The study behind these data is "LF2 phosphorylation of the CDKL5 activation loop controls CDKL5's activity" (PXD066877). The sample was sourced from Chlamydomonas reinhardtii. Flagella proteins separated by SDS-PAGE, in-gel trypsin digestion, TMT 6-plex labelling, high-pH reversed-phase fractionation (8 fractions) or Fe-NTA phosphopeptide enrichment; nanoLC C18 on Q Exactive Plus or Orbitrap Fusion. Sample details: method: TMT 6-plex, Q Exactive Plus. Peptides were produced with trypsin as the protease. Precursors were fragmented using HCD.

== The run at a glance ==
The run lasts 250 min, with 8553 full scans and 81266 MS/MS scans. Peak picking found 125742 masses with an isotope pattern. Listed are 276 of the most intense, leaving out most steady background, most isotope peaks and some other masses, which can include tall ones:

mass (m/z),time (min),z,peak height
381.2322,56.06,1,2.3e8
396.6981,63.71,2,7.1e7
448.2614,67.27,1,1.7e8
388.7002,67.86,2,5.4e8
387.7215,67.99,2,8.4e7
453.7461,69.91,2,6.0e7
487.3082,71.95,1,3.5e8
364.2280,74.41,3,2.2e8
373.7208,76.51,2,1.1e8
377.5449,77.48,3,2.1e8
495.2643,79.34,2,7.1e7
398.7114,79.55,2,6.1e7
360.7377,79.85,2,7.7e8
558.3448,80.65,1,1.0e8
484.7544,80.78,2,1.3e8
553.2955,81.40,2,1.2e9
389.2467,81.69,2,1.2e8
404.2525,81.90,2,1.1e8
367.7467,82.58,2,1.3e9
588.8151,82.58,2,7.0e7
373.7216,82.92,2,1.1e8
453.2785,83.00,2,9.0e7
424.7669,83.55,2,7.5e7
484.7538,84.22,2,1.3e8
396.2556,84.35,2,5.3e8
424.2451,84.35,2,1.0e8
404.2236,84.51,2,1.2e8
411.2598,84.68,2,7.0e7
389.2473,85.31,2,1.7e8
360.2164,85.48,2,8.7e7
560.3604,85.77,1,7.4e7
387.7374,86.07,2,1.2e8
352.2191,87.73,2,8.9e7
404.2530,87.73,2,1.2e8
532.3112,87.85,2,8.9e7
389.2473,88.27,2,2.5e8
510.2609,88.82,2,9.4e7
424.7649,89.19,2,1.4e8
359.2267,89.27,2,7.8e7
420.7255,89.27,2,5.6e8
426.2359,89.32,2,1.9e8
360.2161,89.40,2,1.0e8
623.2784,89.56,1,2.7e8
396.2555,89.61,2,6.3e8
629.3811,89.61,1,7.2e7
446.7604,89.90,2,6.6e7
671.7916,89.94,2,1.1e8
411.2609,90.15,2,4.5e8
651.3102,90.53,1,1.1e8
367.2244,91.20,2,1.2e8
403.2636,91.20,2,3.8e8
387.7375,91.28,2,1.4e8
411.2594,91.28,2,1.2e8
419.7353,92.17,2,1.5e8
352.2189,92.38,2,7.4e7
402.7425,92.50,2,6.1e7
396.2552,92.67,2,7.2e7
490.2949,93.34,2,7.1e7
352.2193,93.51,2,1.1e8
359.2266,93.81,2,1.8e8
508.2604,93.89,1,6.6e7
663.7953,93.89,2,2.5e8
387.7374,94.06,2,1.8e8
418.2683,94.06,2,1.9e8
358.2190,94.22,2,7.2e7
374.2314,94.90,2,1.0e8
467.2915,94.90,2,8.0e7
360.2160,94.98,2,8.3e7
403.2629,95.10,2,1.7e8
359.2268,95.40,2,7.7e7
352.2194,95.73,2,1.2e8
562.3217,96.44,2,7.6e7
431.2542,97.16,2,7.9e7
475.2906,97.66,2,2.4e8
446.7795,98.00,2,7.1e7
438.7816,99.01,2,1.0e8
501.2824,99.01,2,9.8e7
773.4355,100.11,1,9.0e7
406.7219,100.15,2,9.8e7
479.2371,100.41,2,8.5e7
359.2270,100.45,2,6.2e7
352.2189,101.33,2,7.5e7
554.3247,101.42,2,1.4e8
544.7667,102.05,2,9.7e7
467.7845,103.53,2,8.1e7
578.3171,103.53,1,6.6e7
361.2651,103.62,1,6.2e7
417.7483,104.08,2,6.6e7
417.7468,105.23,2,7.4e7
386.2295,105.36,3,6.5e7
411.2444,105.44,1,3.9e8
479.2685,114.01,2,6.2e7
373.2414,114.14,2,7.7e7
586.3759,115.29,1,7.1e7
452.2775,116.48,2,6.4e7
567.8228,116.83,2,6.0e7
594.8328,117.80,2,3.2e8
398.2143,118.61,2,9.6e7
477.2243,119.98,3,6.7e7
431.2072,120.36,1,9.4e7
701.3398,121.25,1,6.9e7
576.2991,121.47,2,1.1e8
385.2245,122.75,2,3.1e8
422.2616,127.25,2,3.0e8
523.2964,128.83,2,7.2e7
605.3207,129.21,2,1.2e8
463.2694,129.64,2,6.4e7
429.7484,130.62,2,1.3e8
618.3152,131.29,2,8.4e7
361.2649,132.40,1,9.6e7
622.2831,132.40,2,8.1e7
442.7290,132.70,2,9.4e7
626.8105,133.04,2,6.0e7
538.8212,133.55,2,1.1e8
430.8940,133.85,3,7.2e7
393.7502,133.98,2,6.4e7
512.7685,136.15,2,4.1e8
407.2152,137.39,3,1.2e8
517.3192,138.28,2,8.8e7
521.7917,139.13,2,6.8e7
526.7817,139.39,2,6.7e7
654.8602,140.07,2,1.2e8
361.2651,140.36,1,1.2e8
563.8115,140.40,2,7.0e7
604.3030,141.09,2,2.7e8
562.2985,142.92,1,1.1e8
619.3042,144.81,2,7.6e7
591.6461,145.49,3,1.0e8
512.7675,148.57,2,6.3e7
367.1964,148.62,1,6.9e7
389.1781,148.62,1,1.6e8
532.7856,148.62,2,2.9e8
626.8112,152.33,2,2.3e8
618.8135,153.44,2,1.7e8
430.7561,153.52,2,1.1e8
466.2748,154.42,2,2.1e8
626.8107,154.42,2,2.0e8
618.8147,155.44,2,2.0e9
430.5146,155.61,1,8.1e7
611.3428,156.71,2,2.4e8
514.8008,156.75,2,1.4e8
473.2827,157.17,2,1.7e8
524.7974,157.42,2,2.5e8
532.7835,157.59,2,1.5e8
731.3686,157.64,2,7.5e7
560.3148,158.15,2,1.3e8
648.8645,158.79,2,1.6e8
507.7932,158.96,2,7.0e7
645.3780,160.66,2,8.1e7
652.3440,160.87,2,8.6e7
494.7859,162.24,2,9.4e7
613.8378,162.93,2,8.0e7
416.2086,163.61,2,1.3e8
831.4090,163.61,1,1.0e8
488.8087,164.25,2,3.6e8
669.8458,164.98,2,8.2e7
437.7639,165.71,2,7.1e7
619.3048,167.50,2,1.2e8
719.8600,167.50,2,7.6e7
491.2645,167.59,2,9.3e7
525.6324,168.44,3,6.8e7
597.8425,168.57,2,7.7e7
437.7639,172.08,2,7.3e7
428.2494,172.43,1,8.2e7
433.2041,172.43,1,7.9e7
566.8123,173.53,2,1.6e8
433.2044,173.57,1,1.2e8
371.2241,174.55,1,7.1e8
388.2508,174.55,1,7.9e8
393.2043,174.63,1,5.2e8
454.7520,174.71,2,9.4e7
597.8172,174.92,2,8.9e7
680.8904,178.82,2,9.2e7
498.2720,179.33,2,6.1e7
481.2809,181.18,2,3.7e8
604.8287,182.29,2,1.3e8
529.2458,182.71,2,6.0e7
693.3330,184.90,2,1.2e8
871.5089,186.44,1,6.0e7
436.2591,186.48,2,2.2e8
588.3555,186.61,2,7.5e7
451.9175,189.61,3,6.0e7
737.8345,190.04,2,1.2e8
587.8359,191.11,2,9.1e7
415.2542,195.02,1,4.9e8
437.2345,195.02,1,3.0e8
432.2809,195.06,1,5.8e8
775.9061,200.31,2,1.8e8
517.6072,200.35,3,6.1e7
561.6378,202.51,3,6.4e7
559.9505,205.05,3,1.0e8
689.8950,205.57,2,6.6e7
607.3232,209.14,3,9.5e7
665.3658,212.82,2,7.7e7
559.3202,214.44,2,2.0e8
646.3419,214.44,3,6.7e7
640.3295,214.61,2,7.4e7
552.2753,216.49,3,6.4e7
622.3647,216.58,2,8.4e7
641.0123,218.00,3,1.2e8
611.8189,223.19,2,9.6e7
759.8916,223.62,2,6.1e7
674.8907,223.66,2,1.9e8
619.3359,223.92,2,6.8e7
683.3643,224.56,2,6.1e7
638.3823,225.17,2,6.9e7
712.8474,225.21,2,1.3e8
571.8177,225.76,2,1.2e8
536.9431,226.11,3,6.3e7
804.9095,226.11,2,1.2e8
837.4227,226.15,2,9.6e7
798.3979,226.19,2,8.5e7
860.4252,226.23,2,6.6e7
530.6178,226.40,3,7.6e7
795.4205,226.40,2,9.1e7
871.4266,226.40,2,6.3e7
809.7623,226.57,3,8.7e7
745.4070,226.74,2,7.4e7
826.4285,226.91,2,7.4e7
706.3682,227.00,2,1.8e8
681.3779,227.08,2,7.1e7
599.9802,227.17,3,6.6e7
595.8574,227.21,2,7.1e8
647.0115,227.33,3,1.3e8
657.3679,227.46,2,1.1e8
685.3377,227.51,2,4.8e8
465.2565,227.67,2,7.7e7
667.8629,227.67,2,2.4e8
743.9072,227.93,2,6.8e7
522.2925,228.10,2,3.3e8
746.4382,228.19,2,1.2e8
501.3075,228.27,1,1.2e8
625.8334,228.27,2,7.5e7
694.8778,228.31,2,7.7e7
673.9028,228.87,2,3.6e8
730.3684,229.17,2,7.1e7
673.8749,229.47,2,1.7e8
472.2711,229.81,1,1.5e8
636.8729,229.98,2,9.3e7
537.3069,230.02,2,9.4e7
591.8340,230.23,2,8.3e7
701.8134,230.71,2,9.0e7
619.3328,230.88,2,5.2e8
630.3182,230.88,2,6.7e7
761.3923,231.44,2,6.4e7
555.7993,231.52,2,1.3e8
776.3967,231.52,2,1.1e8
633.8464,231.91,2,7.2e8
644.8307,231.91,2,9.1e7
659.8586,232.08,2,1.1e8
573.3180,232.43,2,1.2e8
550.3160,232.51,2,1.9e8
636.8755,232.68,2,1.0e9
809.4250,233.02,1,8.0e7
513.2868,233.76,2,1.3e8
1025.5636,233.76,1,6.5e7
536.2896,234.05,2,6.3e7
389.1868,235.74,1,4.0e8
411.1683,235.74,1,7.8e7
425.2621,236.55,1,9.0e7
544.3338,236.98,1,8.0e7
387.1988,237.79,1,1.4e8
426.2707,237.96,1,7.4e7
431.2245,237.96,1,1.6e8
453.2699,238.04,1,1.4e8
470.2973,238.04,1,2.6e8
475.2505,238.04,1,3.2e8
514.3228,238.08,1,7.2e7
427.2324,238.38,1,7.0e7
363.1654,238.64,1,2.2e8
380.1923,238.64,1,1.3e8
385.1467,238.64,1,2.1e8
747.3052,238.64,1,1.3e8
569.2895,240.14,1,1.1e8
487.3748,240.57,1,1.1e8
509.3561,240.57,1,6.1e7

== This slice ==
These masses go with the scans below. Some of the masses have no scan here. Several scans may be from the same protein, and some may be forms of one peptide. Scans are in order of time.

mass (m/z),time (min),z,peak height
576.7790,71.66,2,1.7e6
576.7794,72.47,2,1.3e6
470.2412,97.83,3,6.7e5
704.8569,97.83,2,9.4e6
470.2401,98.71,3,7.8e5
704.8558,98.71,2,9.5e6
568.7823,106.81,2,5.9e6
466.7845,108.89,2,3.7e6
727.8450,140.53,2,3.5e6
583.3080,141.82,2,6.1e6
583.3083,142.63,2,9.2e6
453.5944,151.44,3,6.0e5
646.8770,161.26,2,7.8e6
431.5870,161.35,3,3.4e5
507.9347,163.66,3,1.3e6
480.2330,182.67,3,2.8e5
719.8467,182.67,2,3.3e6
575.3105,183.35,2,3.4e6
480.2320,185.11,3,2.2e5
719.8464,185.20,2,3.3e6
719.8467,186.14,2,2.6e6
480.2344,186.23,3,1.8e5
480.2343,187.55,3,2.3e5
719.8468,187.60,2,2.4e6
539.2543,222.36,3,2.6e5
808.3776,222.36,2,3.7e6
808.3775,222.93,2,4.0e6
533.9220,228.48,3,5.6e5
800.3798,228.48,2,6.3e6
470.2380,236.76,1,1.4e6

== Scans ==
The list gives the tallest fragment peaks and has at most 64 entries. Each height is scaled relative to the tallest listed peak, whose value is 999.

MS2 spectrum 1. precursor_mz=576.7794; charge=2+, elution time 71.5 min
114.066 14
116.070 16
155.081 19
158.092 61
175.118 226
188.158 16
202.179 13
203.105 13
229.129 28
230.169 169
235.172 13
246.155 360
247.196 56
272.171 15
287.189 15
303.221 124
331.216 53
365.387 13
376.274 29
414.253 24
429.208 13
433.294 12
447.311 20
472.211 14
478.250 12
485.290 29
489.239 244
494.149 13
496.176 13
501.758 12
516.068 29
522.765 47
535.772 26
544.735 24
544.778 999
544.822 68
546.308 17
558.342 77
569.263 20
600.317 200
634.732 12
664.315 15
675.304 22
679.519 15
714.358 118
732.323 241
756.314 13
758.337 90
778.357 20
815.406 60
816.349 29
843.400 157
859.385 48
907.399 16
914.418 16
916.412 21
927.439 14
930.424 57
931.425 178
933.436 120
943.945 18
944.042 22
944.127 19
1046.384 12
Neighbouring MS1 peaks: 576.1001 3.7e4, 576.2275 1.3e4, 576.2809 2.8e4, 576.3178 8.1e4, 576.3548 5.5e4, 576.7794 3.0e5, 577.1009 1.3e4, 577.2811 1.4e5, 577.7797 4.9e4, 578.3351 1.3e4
Proposed peptide: [TMT6plex]-TM[Oxidation]ADNEAR
Conf.: confident
What each peak is: y1-17 (158.092); y1 (175.118); y2-17 (229.129); tag ion (230.169); y2 (246.155); a1 (303.221); b1 (331.216); b2-64 (414.253); y4-17 (472.211); b2 (478.250); b3-64 (485.290); y4 (489.239); parent-64(2+) (544.778); b4-64 (600.317); b4 (664.315); y6 (675.304); b5-64 (714.358); y7-64 (758.337); b5 (778.357); b6-64 (843.400); b6 (907.399)

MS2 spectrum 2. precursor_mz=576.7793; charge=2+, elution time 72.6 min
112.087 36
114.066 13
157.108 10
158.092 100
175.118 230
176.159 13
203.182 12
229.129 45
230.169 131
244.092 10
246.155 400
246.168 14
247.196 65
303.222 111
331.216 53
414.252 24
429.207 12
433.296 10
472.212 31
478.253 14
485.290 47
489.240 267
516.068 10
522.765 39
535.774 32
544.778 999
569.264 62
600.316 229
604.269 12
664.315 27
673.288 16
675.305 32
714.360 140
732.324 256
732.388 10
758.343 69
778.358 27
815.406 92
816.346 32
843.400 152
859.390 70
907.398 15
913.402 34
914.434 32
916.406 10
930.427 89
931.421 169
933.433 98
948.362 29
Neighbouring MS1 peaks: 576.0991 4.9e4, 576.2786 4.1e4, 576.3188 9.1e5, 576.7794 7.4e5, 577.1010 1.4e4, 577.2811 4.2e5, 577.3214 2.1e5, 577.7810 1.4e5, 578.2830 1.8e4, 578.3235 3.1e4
The same precursor as scan 1. Recurring here: scan 1's b2, b4, b5, b6, y1, y2, y4 and y6.
Proposed peptide: [TMT6plex]-TM[Oxidation]ADNEAR
Conf.: confident
What each peak is: R-17 immonium (112.087); y1-18 (157.108); y1-17 (158.092); y1 (175.118); y2-17 (229.129); tag ion (230.169); y2 (246.155); a1 (303.222); b1 (331.216); b2-64 (414.252); y4-17 (472.212); b2 (478.253); b3-64 (485.290); y4 (489.240); parent-64(2+) (544.778); b4-64 (600.316); y5 (604.269); b4 (664.315); y6 (675.305); b5-64 (714.360); y7-64 (758.343); b5 (778.358); b6-64 (843.400); b6 (907.398); b7-64 (914.434)

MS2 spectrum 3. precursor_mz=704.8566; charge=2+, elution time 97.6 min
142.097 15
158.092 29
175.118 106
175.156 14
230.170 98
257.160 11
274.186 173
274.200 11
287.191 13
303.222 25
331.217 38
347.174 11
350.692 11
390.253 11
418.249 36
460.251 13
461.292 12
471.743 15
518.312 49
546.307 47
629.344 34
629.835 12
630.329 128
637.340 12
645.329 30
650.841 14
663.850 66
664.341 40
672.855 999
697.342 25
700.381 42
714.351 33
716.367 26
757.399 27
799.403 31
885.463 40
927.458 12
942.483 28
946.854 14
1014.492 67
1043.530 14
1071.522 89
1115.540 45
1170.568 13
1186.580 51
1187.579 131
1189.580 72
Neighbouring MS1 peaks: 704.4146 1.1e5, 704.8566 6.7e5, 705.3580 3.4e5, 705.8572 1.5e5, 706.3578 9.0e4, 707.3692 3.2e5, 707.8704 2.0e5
Proposed peptide: [TMT6plex]-TSQM[Oxidation]AGQGEVR
Conf.: confident
What each peak is: y1-17 (158.092); y1 (175.118); tag ion (230.170); y2-17 (257.160); y2 (274.186); a1 (303.222); b1 (331.217); a2 (390.253); b2 (418.249); y4 (460.251); a3 (518.312); b3 (546.307); b4-64 (629.344); y6 (645.329); parent-64(2+) (672.855); b5-64 (700.381); y7 (716.367); b6-64 (757.399); y8-64 (799.403); b7-64 (885.463); y9-64 (927.458); b8-64 (942.483); y10-64 (1014.492); b9-64 (1071.522)

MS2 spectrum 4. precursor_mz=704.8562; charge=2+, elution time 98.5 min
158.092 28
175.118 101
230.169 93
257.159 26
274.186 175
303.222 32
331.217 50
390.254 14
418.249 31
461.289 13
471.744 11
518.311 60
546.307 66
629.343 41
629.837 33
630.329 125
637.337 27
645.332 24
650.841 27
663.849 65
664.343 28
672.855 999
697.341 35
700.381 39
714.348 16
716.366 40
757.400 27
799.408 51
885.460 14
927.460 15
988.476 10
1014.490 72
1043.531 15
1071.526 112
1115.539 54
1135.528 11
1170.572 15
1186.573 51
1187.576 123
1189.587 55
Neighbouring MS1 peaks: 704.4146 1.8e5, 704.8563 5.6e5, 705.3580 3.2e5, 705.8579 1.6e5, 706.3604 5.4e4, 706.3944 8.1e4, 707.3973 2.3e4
Same precursor as scan 3. Recurring here: that scan's b1, b2, b3, y1, y2, y6 and y7.
Proposed peptide: [TMT6plex]-TSQM[Oxidation]AGQGEVR
Conf.: confident
What each peak is: y1-17 (158.092); y1 (175.118); tag ion (230.169); y2-17 (257.159); y2 (274.186); a1 (303.222); b1 (331.217); a2 (390.254); b2 (418.249); a3 (518.311); b3 (546.307); b4-64 (629.343); y6 (645.332); parent-64(2+) (672.855); b5-64 (700.381); y7 (716.366); b6-64 (757.400); y8-64 (799.408); b7-64 (885.460); y9-64 (927.460); b8-18 (988.476); y10-64 (1014.490); b9-64 (1071.526); b9 (1135.528)

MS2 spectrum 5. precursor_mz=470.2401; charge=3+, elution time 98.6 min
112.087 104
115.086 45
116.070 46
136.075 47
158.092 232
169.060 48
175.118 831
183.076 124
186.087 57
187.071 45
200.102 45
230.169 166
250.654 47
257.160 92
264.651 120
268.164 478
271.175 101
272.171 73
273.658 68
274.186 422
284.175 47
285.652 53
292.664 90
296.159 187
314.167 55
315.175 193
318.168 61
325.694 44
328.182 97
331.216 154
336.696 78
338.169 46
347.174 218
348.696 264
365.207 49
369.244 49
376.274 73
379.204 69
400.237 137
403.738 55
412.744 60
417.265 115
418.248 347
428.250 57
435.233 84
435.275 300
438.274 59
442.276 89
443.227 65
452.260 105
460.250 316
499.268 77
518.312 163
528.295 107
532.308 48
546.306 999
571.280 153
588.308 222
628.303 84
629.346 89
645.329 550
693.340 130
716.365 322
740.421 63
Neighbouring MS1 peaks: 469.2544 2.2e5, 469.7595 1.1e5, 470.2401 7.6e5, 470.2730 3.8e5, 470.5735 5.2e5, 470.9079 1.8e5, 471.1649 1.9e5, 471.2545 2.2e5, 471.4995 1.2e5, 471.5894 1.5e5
The same neutral mass as scan 3, at another charge. The peaks in common include that scan's b1, b2, b3, y1, y2, y4, y6 and y7.
Proposed peptide: [TMT6plex]-TSQM[Oxidation]AGQGEVR
Conf.: confident
What each peak is: R-17 immonium (112.087); y1-17 (158.092); internal-GE-18 (169.060); y1 (175.118); internal-GQ (186.087); internal-GE (187.071); tag ion (230.169); y2-17 (257.160); y2 (274.186); y5-18(2+) (285.652); b1 (331.216); b2-18 (400.237); b2 (418.248); y4-17 (443.227); y4 (460.250); a3 (518.312); b3-18 (528.295); b3 (546.306); y5-17 (571.280); y5 (588.308); y6-17 (628.303); b4-64 (629.346); y6 (645.329); b4 (693.340); y7 (716.365)

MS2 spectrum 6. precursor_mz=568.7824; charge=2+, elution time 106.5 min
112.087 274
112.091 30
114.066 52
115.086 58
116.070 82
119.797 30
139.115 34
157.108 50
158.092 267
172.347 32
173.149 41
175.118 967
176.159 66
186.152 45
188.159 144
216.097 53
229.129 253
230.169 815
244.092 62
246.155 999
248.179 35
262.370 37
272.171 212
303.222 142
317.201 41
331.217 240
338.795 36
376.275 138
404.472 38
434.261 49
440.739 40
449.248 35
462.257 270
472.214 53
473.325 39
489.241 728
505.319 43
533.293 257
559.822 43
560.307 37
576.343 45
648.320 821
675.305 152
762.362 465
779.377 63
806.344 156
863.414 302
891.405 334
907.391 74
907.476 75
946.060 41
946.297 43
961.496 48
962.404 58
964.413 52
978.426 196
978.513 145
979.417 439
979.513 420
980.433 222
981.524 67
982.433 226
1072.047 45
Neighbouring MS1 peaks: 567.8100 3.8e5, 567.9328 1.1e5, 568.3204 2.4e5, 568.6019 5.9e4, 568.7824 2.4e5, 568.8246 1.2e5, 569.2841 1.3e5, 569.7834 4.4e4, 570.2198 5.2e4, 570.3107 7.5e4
Relative to scan 2, this peptide measures about 15.99 Da lighter. Shared peaks include that scan's b1, y1, y2, y4 and y6. Moved by the same mass: that scan's b2 to 462.257, b4 to 648.320, b5 to 762.362, b6 to 891.405.
Proposed peptide: [TMT6plex]-TMADNEAR
Conf.: confident
What each peak is: R-17 immonium (112.087); y1-18 (157.108); y1-17 (158.092); y1 (175.118); internal-NE-28 (216.097); y2-17 (229.129); tag ion (230.169); internal-NE (244.092); y2 (246.155); a1 (303.222); b1 (331.217); a2 (434.261); b2 (462.257); y4-17 (472.214); y4 (489.241); b3 (533.293); b4 (648.320); y6 (675.305); b5 (762.362); y7 (806.344); a6 (863.414); b6 (891.405)

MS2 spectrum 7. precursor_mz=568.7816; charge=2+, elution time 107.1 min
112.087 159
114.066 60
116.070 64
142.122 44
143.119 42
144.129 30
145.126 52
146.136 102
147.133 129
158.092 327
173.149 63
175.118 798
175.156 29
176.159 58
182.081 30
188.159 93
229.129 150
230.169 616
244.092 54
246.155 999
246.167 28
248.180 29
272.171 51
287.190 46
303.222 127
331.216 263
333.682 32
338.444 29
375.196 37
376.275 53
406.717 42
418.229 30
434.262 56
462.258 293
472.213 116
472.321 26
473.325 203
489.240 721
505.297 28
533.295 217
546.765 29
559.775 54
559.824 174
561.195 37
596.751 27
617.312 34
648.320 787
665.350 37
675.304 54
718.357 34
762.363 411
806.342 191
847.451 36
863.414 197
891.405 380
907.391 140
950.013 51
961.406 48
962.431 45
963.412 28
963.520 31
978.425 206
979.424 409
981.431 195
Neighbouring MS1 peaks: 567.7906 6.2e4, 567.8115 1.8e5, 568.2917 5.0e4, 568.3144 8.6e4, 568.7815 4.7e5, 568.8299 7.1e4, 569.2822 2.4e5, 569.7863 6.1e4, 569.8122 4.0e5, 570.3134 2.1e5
Same precursor as scan 6. Recurring here: scan 6's b4, b5, b6, y1, y2, y4, y6 and y7.
Proposed peptide: [TMT6plex]-TMADNEAR
Conf.: confident
What each peak is: R-17 immonium (112.087); y1-17 (158.092); y1 (175.118); y2-17 (229.129); tag ion (230.169); internal-NE (244.092); y2 (246.155); a1 (303.222); b1 (331.216); y3 (375.196); a2 (434.262); b2 (462.258); y4-17 (472.213); y4 (489.240); a3 (505.297); b3 (533.295); parent-18(2+) (559.775); b4 (648.320); y6 (675.304); b5 (762.363); y7 (806.342); a6 (863.414); b6 (891.405)

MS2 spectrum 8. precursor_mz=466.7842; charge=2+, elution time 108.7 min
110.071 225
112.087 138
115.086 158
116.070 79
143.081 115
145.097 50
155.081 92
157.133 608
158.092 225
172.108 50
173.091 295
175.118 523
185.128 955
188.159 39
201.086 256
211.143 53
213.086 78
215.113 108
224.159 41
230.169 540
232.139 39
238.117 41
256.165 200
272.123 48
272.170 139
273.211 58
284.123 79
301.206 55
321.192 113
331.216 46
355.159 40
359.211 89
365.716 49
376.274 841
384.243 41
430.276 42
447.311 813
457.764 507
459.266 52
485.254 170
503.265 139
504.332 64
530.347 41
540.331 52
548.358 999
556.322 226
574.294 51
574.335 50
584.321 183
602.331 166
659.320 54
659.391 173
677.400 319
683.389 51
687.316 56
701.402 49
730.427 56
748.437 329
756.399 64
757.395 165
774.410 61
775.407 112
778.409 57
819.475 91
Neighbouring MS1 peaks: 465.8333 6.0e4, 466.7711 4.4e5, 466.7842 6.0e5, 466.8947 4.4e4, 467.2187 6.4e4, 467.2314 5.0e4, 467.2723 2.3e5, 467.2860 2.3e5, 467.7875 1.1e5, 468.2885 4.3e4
Proposed peptide: LAAETAK[TMT6plex]
Conf.: confident
What each peak is: internal-AA-28 (115.086); internal-AA (143.081); internal-TA-28 (145.097); internal-TA-18 (155.081); a2 (157.133); internal-TA (173.091); b2 (185.128); internal-AE (201.086); tag ion (230.169); b3 (256.165); internal-AAE (272.123); y5-18(2+) (365.716); y1 (376.274); y2 (447.311); y3-18 (530.347); y3 (548.358); y4-18 (659.391); y4 (677.400); y5-18 (730.427); y5 (748.437); y6 (819.475)

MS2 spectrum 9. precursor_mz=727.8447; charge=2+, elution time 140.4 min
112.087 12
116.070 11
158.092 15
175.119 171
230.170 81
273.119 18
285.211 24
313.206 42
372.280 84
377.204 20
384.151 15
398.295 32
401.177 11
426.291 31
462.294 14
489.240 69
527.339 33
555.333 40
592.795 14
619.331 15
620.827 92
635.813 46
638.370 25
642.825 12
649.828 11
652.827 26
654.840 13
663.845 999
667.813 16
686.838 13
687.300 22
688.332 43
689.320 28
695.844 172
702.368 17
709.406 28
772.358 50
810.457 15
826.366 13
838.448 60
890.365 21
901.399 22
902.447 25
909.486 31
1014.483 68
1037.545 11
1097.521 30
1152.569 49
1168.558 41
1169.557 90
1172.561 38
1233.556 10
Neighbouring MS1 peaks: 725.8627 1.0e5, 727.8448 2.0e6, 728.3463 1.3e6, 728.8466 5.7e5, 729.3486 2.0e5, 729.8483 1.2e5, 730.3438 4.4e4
Proposed peptide: [TMT6plex]-M[Oxidation]IEM[Oxidation]AEAQDR
Conf.: fairly confident
What each peak is: R-17 immonium (112.087); y1-17 (158.092); y1 (175.119); tag ion (230.170); y2-17 (273.119); b1 (377.204); y3-17 (401.177); b2-64 (426.291); a2 (462.294); y4 (489.240); b3-64 (555.333); b3 (619.331); y6 (689.320); parent-64(2+) (695.844); b4-64 (702.368); y7-64 (772.358); y8-64 (901.399); b6-64 (902.447); y9-64 (1014.483)

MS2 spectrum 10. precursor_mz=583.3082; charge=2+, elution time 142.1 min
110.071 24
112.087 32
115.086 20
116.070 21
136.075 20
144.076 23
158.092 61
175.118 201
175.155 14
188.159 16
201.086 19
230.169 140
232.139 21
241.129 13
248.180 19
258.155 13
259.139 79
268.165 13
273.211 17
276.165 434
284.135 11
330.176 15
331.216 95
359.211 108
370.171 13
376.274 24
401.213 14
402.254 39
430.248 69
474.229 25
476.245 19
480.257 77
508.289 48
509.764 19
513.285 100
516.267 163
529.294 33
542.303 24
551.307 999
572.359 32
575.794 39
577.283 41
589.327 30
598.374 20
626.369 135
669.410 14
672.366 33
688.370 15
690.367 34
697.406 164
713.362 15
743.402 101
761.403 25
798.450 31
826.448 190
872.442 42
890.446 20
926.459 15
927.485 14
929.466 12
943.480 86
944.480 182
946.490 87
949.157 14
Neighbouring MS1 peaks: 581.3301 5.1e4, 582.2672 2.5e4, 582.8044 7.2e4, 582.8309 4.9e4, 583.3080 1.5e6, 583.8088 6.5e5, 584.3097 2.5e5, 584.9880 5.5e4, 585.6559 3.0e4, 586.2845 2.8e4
Proposed peptide: [TMT6plex]-EAM[Oxidation]LAETR
Conf.: confident
What each peak is: R-17 immonium (112.087); y1-17 (158.092); y1 (175.118); tag ion (230.169); y2-18 (258.155); y2-17 (259.139); y2 (276.165); a1 (331.216); b1 (359.211); a2 (402.254); b2 (430.248); y4 (476.245); b3-64 (513.285); parent-64(2+) (551.307); b3 (577.283); y5 (589.327); b4-64 (626.369); y6-64 (672.366); b4 (690.367); b5-64 (697.406); y7-64 (743.402); b5 (761.403); b6-64 (826.448); b6-18 (872.442); b6 (890.446)

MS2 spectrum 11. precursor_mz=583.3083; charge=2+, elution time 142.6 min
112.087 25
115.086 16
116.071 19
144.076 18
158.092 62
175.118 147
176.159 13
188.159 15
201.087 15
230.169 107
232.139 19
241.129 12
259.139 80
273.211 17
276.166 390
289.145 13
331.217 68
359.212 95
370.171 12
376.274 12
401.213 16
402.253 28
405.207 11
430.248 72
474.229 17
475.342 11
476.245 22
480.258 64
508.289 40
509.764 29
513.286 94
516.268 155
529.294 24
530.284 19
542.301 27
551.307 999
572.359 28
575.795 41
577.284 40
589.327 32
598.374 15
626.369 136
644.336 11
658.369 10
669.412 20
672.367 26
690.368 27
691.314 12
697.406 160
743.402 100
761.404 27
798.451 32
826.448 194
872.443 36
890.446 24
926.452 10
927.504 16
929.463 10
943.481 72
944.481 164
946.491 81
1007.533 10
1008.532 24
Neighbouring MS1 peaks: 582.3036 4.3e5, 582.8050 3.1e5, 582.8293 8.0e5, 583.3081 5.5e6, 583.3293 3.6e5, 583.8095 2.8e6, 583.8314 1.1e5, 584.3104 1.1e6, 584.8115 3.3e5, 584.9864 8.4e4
The same precursor as scan 10. Recurring here: that scan's b3, b4, b5, b6, y1, y2, y4 and y5.
Proposed peptide: [TMT6plex]-EAM[Oxidation]LAETR
Conf.: confident
What each peak is: R-17 immonium (112.087); y1-17 (158.092); y1 (175.118); tag ion (230.169); y2-17 (259.139); y2 (276.166); a1 (331.217); b1 (359.212); a2 (402.253); y3 (405.207); b2 (430.248); y4 (476.245); b3-64 (513.286); parent-64(2+) (551.307); b3 (577.284); y5 (589.327); b4-64 (626.369); y6-64 (672.367); b4 (690.368); b5-64 (697.406); y7-64 (743.402); b5 (761.404); b6-64 (826.448); b6-18 (872.443); b6 (890.446)

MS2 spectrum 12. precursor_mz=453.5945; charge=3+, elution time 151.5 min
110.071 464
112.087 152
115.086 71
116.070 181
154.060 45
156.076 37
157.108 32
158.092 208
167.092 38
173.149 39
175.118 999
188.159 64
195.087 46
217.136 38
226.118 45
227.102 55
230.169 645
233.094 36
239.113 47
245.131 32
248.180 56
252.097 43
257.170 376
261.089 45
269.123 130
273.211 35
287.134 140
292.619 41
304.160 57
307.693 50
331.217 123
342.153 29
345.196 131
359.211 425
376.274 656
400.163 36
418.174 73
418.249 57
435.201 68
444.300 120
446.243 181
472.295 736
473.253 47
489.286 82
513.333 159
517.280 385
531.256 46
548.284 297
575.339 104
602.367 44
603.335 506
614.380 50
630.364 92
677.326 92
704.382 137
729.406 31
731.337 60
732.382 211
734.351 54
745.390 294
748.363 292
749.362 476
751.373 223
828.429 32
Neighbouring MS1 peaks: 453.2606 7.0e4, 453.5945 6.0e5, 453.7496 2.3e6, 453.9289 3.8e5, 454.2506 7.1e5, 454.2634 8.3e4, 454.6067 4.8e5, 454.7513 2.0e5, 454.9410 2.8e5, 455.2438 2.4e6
Proposed peptide: [TMT6plex]-DTALDTHK[TMT6plex]
Conf.: fairly confident
What each peak is: H immonium (110.071); tag ion (230.169); y2(2+) (257.170); y3(2+) (307.693); b1 (345.196); y1 (376.274); a2 (418.249); b2 (446.243); a3 (489.286); y2 (513.333); b3 (517.280); a4 (602.367); y3 (614.380); b4 (630.364); y4 (729.406); b5 (745.390); b6-18 (828.429)

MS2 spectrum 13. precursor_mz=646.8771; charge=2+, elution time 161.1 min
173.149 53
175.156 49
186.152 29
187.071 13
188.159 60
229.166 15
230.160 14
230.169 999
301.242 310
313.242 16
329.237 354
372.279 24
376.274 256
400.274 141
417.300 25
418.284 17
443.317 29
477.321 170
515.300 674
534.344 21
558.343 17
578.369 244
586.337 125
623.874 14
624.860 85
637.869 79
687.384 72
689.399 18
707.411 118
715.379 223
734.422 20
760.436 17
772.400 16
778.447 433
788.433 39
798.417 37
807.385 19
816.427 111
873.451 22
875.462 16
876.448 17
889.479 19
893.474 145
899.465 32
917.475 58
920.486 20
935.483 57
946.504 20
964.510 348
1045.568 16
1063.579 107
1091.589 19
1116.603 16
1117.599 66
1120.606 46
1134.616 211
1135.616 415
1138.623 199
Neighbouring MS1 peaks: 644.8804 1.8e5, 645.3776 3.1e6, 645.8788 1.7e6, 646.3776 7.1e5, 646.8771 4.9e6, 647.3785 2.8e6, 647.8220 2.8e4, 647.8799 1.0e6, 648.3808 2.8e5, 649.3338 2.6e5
Proposed peptide: [TMT6plex]-VADAETTK[TMT6plex]
Conf.: confident
What each peak is: internal-AD (187.071); tag ion (230.169); a1 (301.242); b1 (329.237); a2 (372.279); y1 (376.274); b2 (400.274); y2 (477.321); b3 (515.300); a4 (558.343); y3 (578.369); b4 (586.337); parent-18(2+) (637.869); a5 (687.384); y4-18 (689.399); y4 (707.411); b5 (715.379); y5-18 (760.436); y5 (778.447); a6 (788.433); b6-18 (798.417); b6 (816.427); y6-18 (875.462); y6-17 (876.448); a7 (889.479); y6 (893.474); b7-18 (899.465); b7 (917.475); y7-18 (946.504); y7 (964.510)

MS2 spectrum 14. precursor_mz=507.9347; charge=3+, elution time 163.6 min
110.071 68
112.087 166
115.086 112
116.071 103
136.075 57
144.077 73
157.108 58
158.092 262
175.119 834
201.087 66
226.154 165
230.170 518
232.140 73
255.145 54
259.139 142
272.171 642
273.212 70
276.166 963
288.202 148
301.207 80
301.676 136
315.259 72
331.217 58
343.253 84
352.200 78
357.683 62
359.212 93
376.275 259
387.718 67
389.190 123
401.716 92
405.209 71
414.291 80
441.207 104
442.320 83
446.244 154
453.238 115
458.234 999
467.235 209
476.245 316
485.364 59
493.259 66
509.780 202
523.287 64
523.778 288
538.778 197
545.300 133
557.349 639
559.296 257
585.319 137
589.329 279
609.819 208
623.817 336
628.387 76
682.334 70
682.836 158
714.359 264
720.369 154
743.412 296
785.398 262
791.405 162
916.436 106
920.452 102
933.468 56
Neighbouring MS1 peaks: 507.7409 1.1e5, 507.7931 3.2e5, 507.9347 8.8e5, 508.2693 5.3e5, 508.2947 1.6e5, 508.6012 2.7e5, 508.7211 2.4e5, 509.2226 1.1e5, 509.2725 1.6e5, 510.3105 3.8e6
Against scan 11, the neutral mass is about 356.18 Da heavier. The peaks in common include scan 11's y1, y2, y3, y4 and y5. Shifted by that mass: that scan's b3 to 933.468 (b6 here).
Proposed peptide: [TMT6plex]-TDREAMLAETR
Conf.: confident
What each peak is: R-17 immonium (112.087); y1-18 (157.108); y1-17 (158.092); y1 (175.119); internal-EA (201.087); tag ion (230.170); y2-17 (259.139); y2 (276.166); b3(2+) (301.676); b1 (331.217); b4-17(2+) (357.683); b5(2+) (401.716); y3 (405.209); b2 (446.244); y4-18 (458.234); b6(2+) (467.235); y4 (476.245); b7(2+) (523.778); y9(2+) (538.778); b8(2+) (559.296); b3-17 (585.319); y5 (589.329); b9(2+) (623.817); b4-17 (714.359); y6 (720.369); b5-17 (785.398); y7 (791.405); b6-17 (916.436); y8 (920.452); b6 (933.468)

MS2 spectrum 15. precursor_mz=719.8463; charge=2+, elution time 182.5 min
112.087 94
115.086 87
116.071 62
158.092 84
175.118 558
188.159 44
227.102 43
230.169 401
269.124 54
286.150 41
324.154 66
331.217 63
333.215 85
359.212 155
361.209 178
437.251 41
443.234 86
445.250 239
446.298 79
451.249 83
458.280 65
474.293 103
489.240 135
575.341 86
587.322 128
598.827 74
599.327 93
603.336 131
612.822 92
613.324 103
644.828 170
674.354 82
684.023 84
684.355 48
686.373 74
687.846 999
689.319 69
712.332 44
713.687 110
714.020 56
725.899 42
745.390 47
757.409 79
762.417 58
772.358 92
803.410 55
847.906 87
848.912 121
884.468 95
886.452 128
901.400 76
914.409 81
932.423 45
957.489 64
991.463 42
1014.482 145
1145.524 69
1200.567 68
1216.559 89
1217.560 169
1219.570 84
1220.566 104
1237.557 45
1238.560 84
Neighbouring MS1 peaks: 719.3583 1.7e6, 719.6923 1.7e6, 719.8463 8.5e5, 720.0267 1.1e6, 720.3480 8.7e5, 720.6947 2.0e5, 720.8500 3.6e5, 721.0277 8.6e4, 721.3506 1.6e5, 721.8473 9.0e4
Against scan 9, this peptide measures about 16.00 Da lighter. The peaks in common include scan 9's y1, y4 and y6. Shifted by that mass: that scan's b1 to 361.209, b3 to 603.336.
Proposed peptide: [TMT6plex]-MIEM[Oxidation]AEAQDR
Conf.: confident
What each peak is: R-17 immonium (112.087); y1-17 (158.092); y1 (175.118); tag ion (230.169); a1 (333.215); b1 (361.209); a2 (446.298); b2 (474.293); y4 (489.240); a3 (575.341); b3 (603.336); b4-64 (686.373); parent-64(2+) (687.846); y6 (689.319); b5-64 (757.409); y7-64 (772.358); b6-64 (886.452); y8-64 (901.400); b7-64 (957.489); y9-64 (1014.482); b9-64 (1200.567)

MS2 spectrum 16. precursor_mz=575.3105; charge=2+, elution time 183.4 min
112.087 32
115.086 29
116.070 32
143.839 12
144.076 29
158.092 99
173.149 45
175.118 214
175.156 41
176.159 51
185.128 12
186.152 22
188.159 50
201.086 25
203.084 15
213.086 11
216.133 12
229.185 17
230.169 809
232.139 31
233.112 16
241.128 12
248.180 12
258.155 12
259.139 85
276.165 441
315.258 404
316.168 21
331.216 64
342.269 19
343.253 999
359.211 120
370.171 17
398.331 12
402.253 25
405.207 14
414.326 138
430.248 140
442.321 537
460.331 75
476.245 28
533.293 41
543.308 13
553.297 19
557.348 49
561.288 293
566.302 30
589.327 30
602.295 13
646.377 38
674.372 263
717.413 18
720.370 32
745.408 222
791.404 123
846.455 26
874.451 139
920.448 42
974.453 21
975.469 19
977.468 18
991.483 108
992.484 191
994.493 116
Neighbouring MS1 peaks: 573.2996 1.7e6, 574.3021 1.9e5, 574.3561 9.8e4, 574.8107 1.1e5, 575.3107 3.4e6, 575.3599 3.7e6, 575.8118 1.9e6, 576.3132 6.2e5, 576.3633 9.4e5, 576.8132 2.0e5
Relative to scan 10, the neutral mass is about 16.00 Da lighter. The peaks in common include scan 10's b1, b2, y1, y2, y4 and y5. Moved by the same mass: that scan's b3 to 561.288, b4 to 674.372, b5 to 745.408, b6 to 874.451.
Proposed peptide: [TMT6plex]-EAMLAETR
Conf.: confident
What each peak is: R-17 immonium (112.087); y1-17 (158.092); y1 (175.118); tag ion (230.169); y2-18 (258.155); y2-17 (259.139); y2 (276.165); internal-AML (316.168); a1 (331.216); b1 (359.211); a2 (402.253); y3 (405.207); b2 (430.248); y4 (476.245); a3 (533.293); b3 (561.288); parent-18(2+) (566.302); y5 (589.327); a4 (646.377); b4 (674.372); a5 (717.413); y6 (720.370); b5 (745.408); y7 (791.404); a6 (846.455); b6 (874.451)

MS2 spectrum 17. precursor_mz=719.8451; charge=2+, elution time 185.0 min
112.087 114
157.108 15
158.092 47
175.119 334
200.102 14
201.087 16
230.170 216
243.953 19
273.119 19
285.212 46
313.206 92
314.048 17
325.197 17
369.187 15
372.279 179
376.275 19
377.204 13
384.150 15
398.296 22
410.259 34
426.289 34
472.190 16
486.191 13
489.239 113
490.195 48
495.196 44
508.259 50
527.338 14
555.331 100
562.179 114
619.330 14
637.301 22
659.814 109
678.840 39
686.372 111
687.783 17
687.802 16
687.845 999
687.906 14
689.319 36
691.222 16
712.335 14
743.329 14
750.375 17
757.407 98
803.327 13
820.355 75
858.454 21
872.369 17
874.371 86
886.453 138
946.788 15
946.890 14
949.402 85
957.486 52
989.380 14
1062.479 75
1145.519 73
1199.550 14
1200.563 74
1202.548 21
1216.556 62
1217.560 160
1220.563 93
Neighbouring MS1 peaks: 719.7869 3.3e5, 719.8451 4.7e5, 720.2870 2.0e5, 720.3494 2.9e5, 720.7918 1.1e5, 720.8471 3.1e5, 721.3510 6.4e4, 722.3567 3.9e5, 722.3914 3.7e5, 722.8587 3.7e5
Same precursor as scan 15, but 2 min later. A modification may sit on another residue here, which would move the fragments between the two sites. The peaks in common include that scan's y1, y4 and y6.
Proposed peptide: [TMT6plex]-M[Oxidation]IEMAEAQDR
Conf.: confident
What each peak is: R-17 immonium (112.087); y1-18 (157.108); y1-17 (158.092); y1 (175.119); tag ion (230.170); y2-17 (273.119); b1 (377.204); b2-64 (426.289); y4 (489.239); b3-64 (555.331); b3 (619.330); b4-64 (686.372); parent-64(2+) (687.845); y6 (689.319); b4 (750.375); b5-64 (757.407); y7-17 (803.327); y7 (820.355); b6-64 (886.453); y8 (949.402); b7-64 (957.486); y9 (1062.479)

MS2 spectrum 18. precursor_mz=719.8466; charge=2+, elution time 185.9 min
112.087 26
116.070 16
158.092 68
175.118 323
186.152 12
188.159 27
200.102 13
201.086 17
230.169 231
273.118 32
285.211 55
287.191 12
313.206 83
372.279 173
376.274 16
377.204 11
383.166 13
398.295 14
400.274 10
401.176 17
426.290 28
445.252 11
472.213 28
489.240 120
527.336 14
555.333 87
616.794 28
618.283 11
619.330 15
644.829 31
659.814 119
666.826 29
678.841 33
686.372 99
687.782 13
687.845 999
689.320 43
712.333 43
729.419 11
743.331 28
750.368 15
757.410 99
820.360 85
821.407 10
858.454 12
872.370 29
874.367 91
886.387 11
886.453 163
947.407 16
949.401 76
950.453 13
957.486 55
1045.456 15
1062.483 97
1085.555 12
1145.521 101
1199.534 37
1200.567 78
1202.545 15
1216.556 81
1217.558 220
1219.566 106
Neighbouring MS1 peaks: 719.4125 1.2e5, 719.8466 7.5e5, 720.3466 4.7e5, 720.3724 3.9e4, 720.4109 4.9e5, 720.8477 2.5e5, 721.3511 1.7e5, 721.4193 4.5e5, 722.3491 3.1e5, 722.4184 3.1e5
The same precursor as scan 15, but 3 min later. A modification may sit on another residue here, which would move the fragments between the two sites. The peaks in common include that scan's y1, y4 and y6.
Proposed peptide: [TMT6plex]-M[Oxidation]IEMAEAQDR
Conf.: confident
What each peak is: R-17 immonium (112.087); y1-17 (158.092); y1 (175.118); tag ion (230.169); y2-17 (273.118); b1 (377.204); y3-17 (401.176); b2-64 (426.290); y4-17 (472.213); y4 (489.240); b3-64 (555.333); y5 (618.283); b3 (619.330); b4-64 (686.372); parent-64(2+) (687.845); y6 (689.320); b4 (750.368); b5-64 (757.410); y7 (820.360); b5 (821.407); b6-64 (886.453); y8 (949.401); b6 (950.453); b7-64 (957.486); y9-17 (1045.456); y9 (1062.483); b9-64 (1200.567)

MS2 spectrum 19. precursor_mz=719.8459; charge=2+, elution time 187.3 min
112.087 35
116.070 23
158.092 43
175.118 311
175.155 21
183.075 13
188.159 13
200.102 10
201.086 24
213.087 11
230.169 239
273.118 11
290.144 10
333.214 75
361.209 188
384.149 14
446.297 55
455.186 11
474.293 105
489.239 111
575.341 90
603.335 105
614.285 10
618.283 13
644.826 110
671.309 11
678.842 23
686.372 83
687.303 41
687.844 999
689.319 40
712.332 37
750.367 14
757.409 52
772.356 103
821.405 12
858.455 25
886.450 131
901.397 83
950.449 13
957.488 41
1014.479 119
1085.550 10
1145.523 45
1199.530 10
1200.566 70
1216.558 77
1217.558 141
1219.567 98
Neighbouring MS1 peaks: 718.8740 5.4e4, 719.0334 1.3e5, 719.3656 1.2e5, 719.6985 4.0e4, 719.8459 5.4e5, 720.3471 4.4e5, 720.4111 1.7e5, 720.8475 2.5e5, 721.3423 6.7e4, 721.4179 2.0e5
The same precursor as scan 15, but 5 min later. Recurring here: scan 15's b1, b2, b3, y1, y4 and y6.
Proposed peptide: [TMT6plex]-MIEM[Oxidation]AEAQDR
Conf.: confident
What each peak is: R-17 immonium (112.087); y1-17 (158.092); y1 (175.118); tag ion (230.169); y2-17 (273.118); y2 (290.144); a1 (333.214); b1 (361.209); a2 (446.297); b2 (474.293); y4 (489.239); a3 (575.341); b3 (603.335); y5 (618.283); y6-18 (671.309); b4-64 (686.372); parent-64(2+) (687.844); y6 (689.319); b4 (750.367); b5-64 (757.409); y7-64 (772.356); b5 (821.405); b6-64 (886.450); y8-64 (901.397); b6 (950.449); b7-64 (957.488); y9-64 (1014.479); b8-64 (1085.550); b9-64 (1200.566)

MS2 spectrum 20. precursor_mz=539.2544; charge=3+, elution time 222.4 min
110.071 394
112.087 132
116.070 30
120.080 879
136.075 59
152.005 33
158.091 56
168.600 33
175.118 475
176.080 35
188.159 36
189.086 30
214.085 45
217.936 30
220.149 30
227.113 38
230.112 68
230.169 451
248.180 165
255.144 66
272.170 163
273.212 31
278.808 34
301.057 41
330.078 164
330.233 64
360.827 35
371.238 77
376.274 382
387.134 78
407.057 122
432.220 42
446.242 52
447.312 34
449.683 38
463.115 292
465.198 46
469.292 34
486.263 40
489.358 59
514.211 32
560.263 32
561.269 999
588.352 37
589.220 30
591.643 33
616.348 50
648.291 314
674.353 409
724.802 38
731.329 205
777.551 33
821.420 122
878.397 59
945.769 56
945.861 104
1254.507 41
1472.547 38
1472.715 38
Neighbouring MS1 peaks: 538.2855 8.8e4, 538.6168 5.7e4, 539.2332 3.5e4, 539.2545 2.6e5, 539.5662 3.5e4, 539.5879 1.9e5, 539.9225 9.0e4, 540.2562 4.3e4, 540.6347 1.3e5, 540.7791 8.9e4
Proposed peptide: [TMT6plex]-TDDIFM[Oxidation]SEQER
Conf.: fairly confident
What each peak is: R-17 immonium (112.087); F immonium (120.080); y1-17 (158.091); y1 (175.118); tag ion (230.169); y3 (432.220); b2 (446.242); b3 (561.269); y5 (648.291); b4 (674.353); y6-64 (731.329); b5 (821.420); y7-64 (878.397)

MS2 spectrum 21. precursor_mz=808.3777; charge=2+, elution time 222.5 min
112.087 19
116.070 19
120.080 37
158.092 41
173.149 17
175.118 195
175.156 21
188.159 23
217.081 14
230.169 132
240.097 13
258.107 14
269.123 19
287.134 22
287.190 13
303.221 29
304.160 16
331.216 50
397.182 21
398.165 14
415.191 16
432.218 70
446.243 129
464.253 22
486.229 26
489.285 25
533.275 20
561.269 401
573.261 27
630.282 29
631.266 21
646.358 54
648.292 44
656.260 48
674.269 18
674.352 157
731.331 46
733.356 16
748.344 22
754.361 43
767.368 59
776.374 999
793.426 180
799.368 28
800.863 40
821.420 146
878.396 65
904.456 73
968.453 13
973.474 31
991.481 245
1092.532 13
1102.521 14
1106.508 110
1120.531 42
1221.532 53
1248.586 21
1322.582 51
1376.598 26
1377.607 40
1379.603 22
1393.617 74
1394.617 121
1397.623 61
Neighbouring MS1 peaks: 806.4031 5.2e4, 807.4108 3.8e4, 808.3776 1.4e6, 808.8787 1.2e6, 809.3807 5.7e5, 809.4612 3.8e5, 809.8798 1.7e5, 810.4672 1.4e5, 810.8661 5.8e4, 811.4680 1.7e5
The same neutral mass as scan 20, at another charge and at about the same time. Shared peaks include scan 20's b2, b3, b4, b5, y1, y3 and y5.
Proposed peptide: [TMT6plex]-TDDIFM[Oxidation]SEQER
Conf.: fairly confident
Lower-ranked matches: [TMT6plex]-TDDIFM[Oxidation]ESQER, doubtful
Two adjacent residues could be the other way round.
What each peak is, taking the likeliest candidate: R-17 immonium (112.087); F immonium (120.080); y1-17 (158.092); y1 (175.118); tag ion (230.169); y2-17 (287.134); a1 (303.221); y2 (304.160); b1 (331.216); y6(2+) (398.165); y3-17 (415.191); y3 (432.218); b2 (446.243); a3 (533.275); b3 (561.269); y5-18 (630.282); y5-17 (631.266); a4 (646.358); y5 (648.292); b4 (674.352); y6-64 (731.331); parent-64(2+) (776.374); a5 (793.426); parent-18(2+) (799.368); b5 (821.420); y7-64 (878.396); b6-64 (904.456); b6 (968.453); y8-64 (991.481); y9-64 (1106.508); b8-64 (1120.531); y10-64 (1221.532); b9-64 (1248.586)

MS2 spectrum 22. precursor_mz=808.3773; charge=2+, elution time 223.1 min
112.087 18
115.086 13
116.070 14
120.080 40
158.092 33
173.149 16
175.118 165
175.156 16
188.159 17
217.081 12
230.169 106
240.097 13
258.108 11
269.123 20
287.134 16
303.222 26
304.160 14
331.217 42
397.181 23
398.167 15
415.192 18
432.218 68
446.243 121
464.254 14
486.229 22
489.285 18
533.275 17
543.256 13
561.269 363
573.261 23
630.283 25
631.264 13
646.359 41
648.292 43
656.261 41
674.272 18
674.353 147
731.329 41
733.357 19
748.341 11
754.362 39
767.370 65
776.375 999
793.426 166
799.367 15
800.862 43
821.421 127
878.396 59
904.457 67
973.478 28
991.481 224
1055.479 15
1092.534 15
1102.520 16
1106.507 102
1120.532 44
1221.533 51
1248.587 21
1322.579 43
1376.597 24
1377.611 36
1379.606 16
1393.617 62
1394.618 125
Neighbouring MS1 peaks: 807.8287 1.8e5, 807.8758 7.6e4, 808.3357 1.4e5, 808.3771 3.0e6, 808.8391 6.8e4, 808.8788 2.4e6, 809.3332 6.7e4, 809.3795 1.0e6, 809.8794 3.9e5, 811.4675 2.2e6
Same precursor as scan 21. Shared peaks include that scan's b3, b4, b5, y1, y2, y3, y5 and y6(2+).
Proposed peptide: [TMT6plex]-TDDIFM[Oxidation]SEQER
Conf.: confident
What each peak is: R-17 immonium (112.087); F immonium (120.080); y1-17 (158.092); y1 (175.118); tag ion (230.169); y2-17 (287.134); a1 (303.222); y2 (304.160); b1 (331.217); y6(2+) (398.167); y3-17 (415.192); y3 (432.218); b2 (446.243); a3 (533.275); b3-18 (543.256); b3 (561.269); y5-18 (630.283); y5-17 (631.264); a4 (646.359); y5 (648.292); b4 (674.353); y6-64 (731.329); parent-64(2+) (776.375); a5 (793.426); parent-18(2+) (799.367); b5 (821.421); y7-64 (878.396); b6-64 (904.457); y8-64 (991.481); b7 (1055.479); y9-64 (1106.507); b8-64 (1120.532); y10-64 (1221.533); b9-64 (1248.587)

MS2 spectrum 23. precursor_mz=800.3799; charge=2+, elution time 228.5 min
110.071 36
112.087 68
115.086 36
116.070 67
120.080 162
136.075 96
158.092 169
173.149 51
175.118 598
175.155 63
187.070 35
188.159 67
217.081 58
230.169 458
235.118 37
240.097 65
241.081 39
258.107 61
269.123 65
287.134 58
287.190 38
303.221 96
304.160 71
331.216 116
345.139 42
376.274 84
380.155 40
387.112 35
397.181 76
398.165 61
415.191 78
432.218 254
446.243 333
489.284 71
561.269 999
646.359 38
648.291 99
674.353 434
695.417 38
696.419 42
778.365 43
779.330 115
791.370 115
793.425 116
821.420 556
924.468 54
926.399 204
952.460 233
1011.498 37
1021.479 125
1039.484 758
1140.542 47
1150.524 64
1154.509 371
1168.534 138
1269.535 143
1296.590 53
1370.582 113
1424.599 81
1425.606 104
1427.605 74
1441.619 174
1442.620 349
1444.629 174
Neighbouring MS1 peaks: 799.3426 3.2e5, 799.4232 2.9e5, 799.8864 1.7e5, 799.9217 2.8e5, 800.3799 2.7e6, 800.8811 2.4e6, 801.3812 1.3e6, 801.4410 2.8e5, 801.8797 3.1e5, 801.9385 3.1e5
Relative to scan 22, the neutral mass is about 15.99 Da lighter. The peaks in common include scan 22's b2, b3, b4, b5, y1, y2, y3 and y5. Shifted by that mass: scan 22's b7 to 1039.484.
Proposed peptide: [TMT6plex]-TDDIFMSEQER
Conf.: confident
What each peak is: R-17 immonium (112.087); F immonium (120.080); y1-17 (158.092); y1 (175.118); internal-SE (217.081); tag ion (230.169); internal-EQ-18 (240.097); internal-EQ (258.107); y2-17 (287.134); a1 (303.221); y2 (304.160); b1 (331.216); internal-SEQ (345.139); y3-17 (415.191); y3 (432.218); b2 (446.243); b3 (561.269); a4 (646.359); y5 (648.291); b4 (674.353); y6 (779.330); parent-18(2+) (791.370); a5 (793.425); b5 (821.420); a6 (924.468); y7 (926.399); b6 (952.460); a7 (1011.498); b7-18 (1021.479); b7 (1039.484); a8 (1140.542); b8-18 (1150.524); y9 (1154.509); b8 (1168.534); y10 (1269.535); b9 (1296.590)

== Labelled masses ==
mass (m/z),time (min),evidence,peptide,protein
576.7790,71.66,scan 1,[TMT6plex]-TM[Oxidation]ADNEAR,Uncharacterized protein (A8J0X0)
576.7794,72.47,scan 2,[TMT6plex]-TM[Oxidation]ADNEAR,Uncharacterized protein (A8J0X0)
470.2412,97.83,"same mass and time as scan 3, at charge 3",[TMT6plex]-TSQM[Oxidation]AGQGEVR,Uncharacterized protein (A8J0X0)
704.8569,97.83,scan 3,[TMT6plex]-TSQM[Oxidation]AGQGEVR,Uncharacterized protein (A8J0X0)
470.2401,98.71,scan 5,[TMT6plex]-TSQM[Oxidation]AGQGEVR,Uncharacterized protein (A8J0X0)
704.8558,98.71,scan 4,[TMT6plex]-TSQM[Oxidation]AGQGEVR,Uncharacterized protein (A8J0X0)
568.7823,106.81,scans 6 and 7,[TMT6plex]-TMADNEAR,Uncharacterized protein (A8J0X0)
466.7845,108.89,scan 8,LAAETAK[TMT6plex],Uncharacterized protein (A8J0X0)
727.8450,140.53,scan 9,[TMT6plex]-M[Oxidation]IEM[Oxidation]AEAQDR,Uncharacterized protein (A8J0X0)
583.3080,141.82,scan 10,[TMT6plex]-EAM[Oxidation]LAETR,Uncharacterized protein (A8J0X0)
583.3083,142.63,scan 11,[TMT6plex]-EAM[Oxidation]LAETR,Uncharacterized protein (A8J0X0)
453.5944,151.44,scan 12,[TMT6plex]-DTALDTHK[TMT6plex],Uncharacterized protein (A8J0X0)
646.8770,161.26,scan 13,[TMT6plex]-VADAETTK[TMT6plex],Uncharacterized protein (A8J0X0)
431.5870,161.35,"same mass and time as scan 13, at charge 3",[TMT6plex]-VADAETTK[TMT6plex],Uncharacterized protein (A8J0X0)
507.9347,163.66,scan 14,[TMT6plex]-TDREAMLAETR,Uncharacterized protein (A8J0X0)
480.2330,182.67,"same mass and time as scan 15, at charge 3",[TMT6plex]-MIEM[Oxidation]AEAQDR,Uncharacterized protein (A8J0X0)
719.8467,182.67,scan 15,[TMT6plex]-MIEM[Oxidation]AEAQDR,Uncharacterized protein (A8J0X0)
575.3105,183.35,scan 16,[TMT6plex]-EAMLAETR,Uncharacterized protein (A8J0X0)
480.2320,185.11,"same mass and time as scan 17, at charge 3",[TMT6plex]-M[Oxidation]IEMAEAQDR,Uncharacterized protein (A8J0X0)
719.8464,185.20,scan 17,[TMT6plex]-M[Oxidation]IEMAEAQDR,Uncharacterized protein (A8J0X0)
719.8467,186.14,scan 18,[TMT6plex]-M[Oxidation]IEMAEAQDR,Uncharacterized protein (A8J0X0)
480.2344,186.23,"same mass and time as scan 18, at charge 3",[TMT6plex]-M[Oxidation]IEMAEAQDR,Uncharacterized protein (A8J0X0)
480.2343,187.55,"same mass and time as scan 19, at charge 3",[TMT6plex]-MIEM[Oxidation]AEAQDR,Uncharacterized protein (A8J0X0)
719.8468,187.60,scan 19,[TMT6plex]-MIEM[Oxidation]AEAQDR,Uncharacterized protein (A8J0X0)
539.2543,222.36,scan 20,[TMT6plex]-TDDIFM[Oxidation]SEQER,Uncharacterized protein (A8J0X0)
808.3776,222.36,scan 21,[TMT6plex]-TDDIFM[Oxidation]SEQER,Uncharacterized protein (A8J0X0)
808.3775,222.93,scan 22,[TMT6plex]-TDDIFM[Oxidation]SEQER,Uncharacterized protein (A8J0X0)
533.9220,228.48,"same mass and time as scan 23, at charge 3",[TMT6plex]-TDDIFMSEQER,Uncharacterized protein (A8J0X0)
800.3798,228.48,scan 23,[TMT6plex]-TDDIFMSEQER,Uncharacterized protein (A8J0X0)
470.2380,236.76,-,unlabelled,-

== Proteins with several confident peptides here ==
- Scans 1, 2, 3, 4, 5, 6, 7, 8, 9, 10, 11, 12, 13, 14, 15, 16, 17, 18, 19, 20, 21, 22 and 23: 9 peptides of Uncharacterized protein (CHLRE_02g145850v5, A8J0X0). These scans cover residues 33-40, 84-94, 167-173, 207-217, 263-270, 283-290, 292-301 and 440-450 of its 475 residues.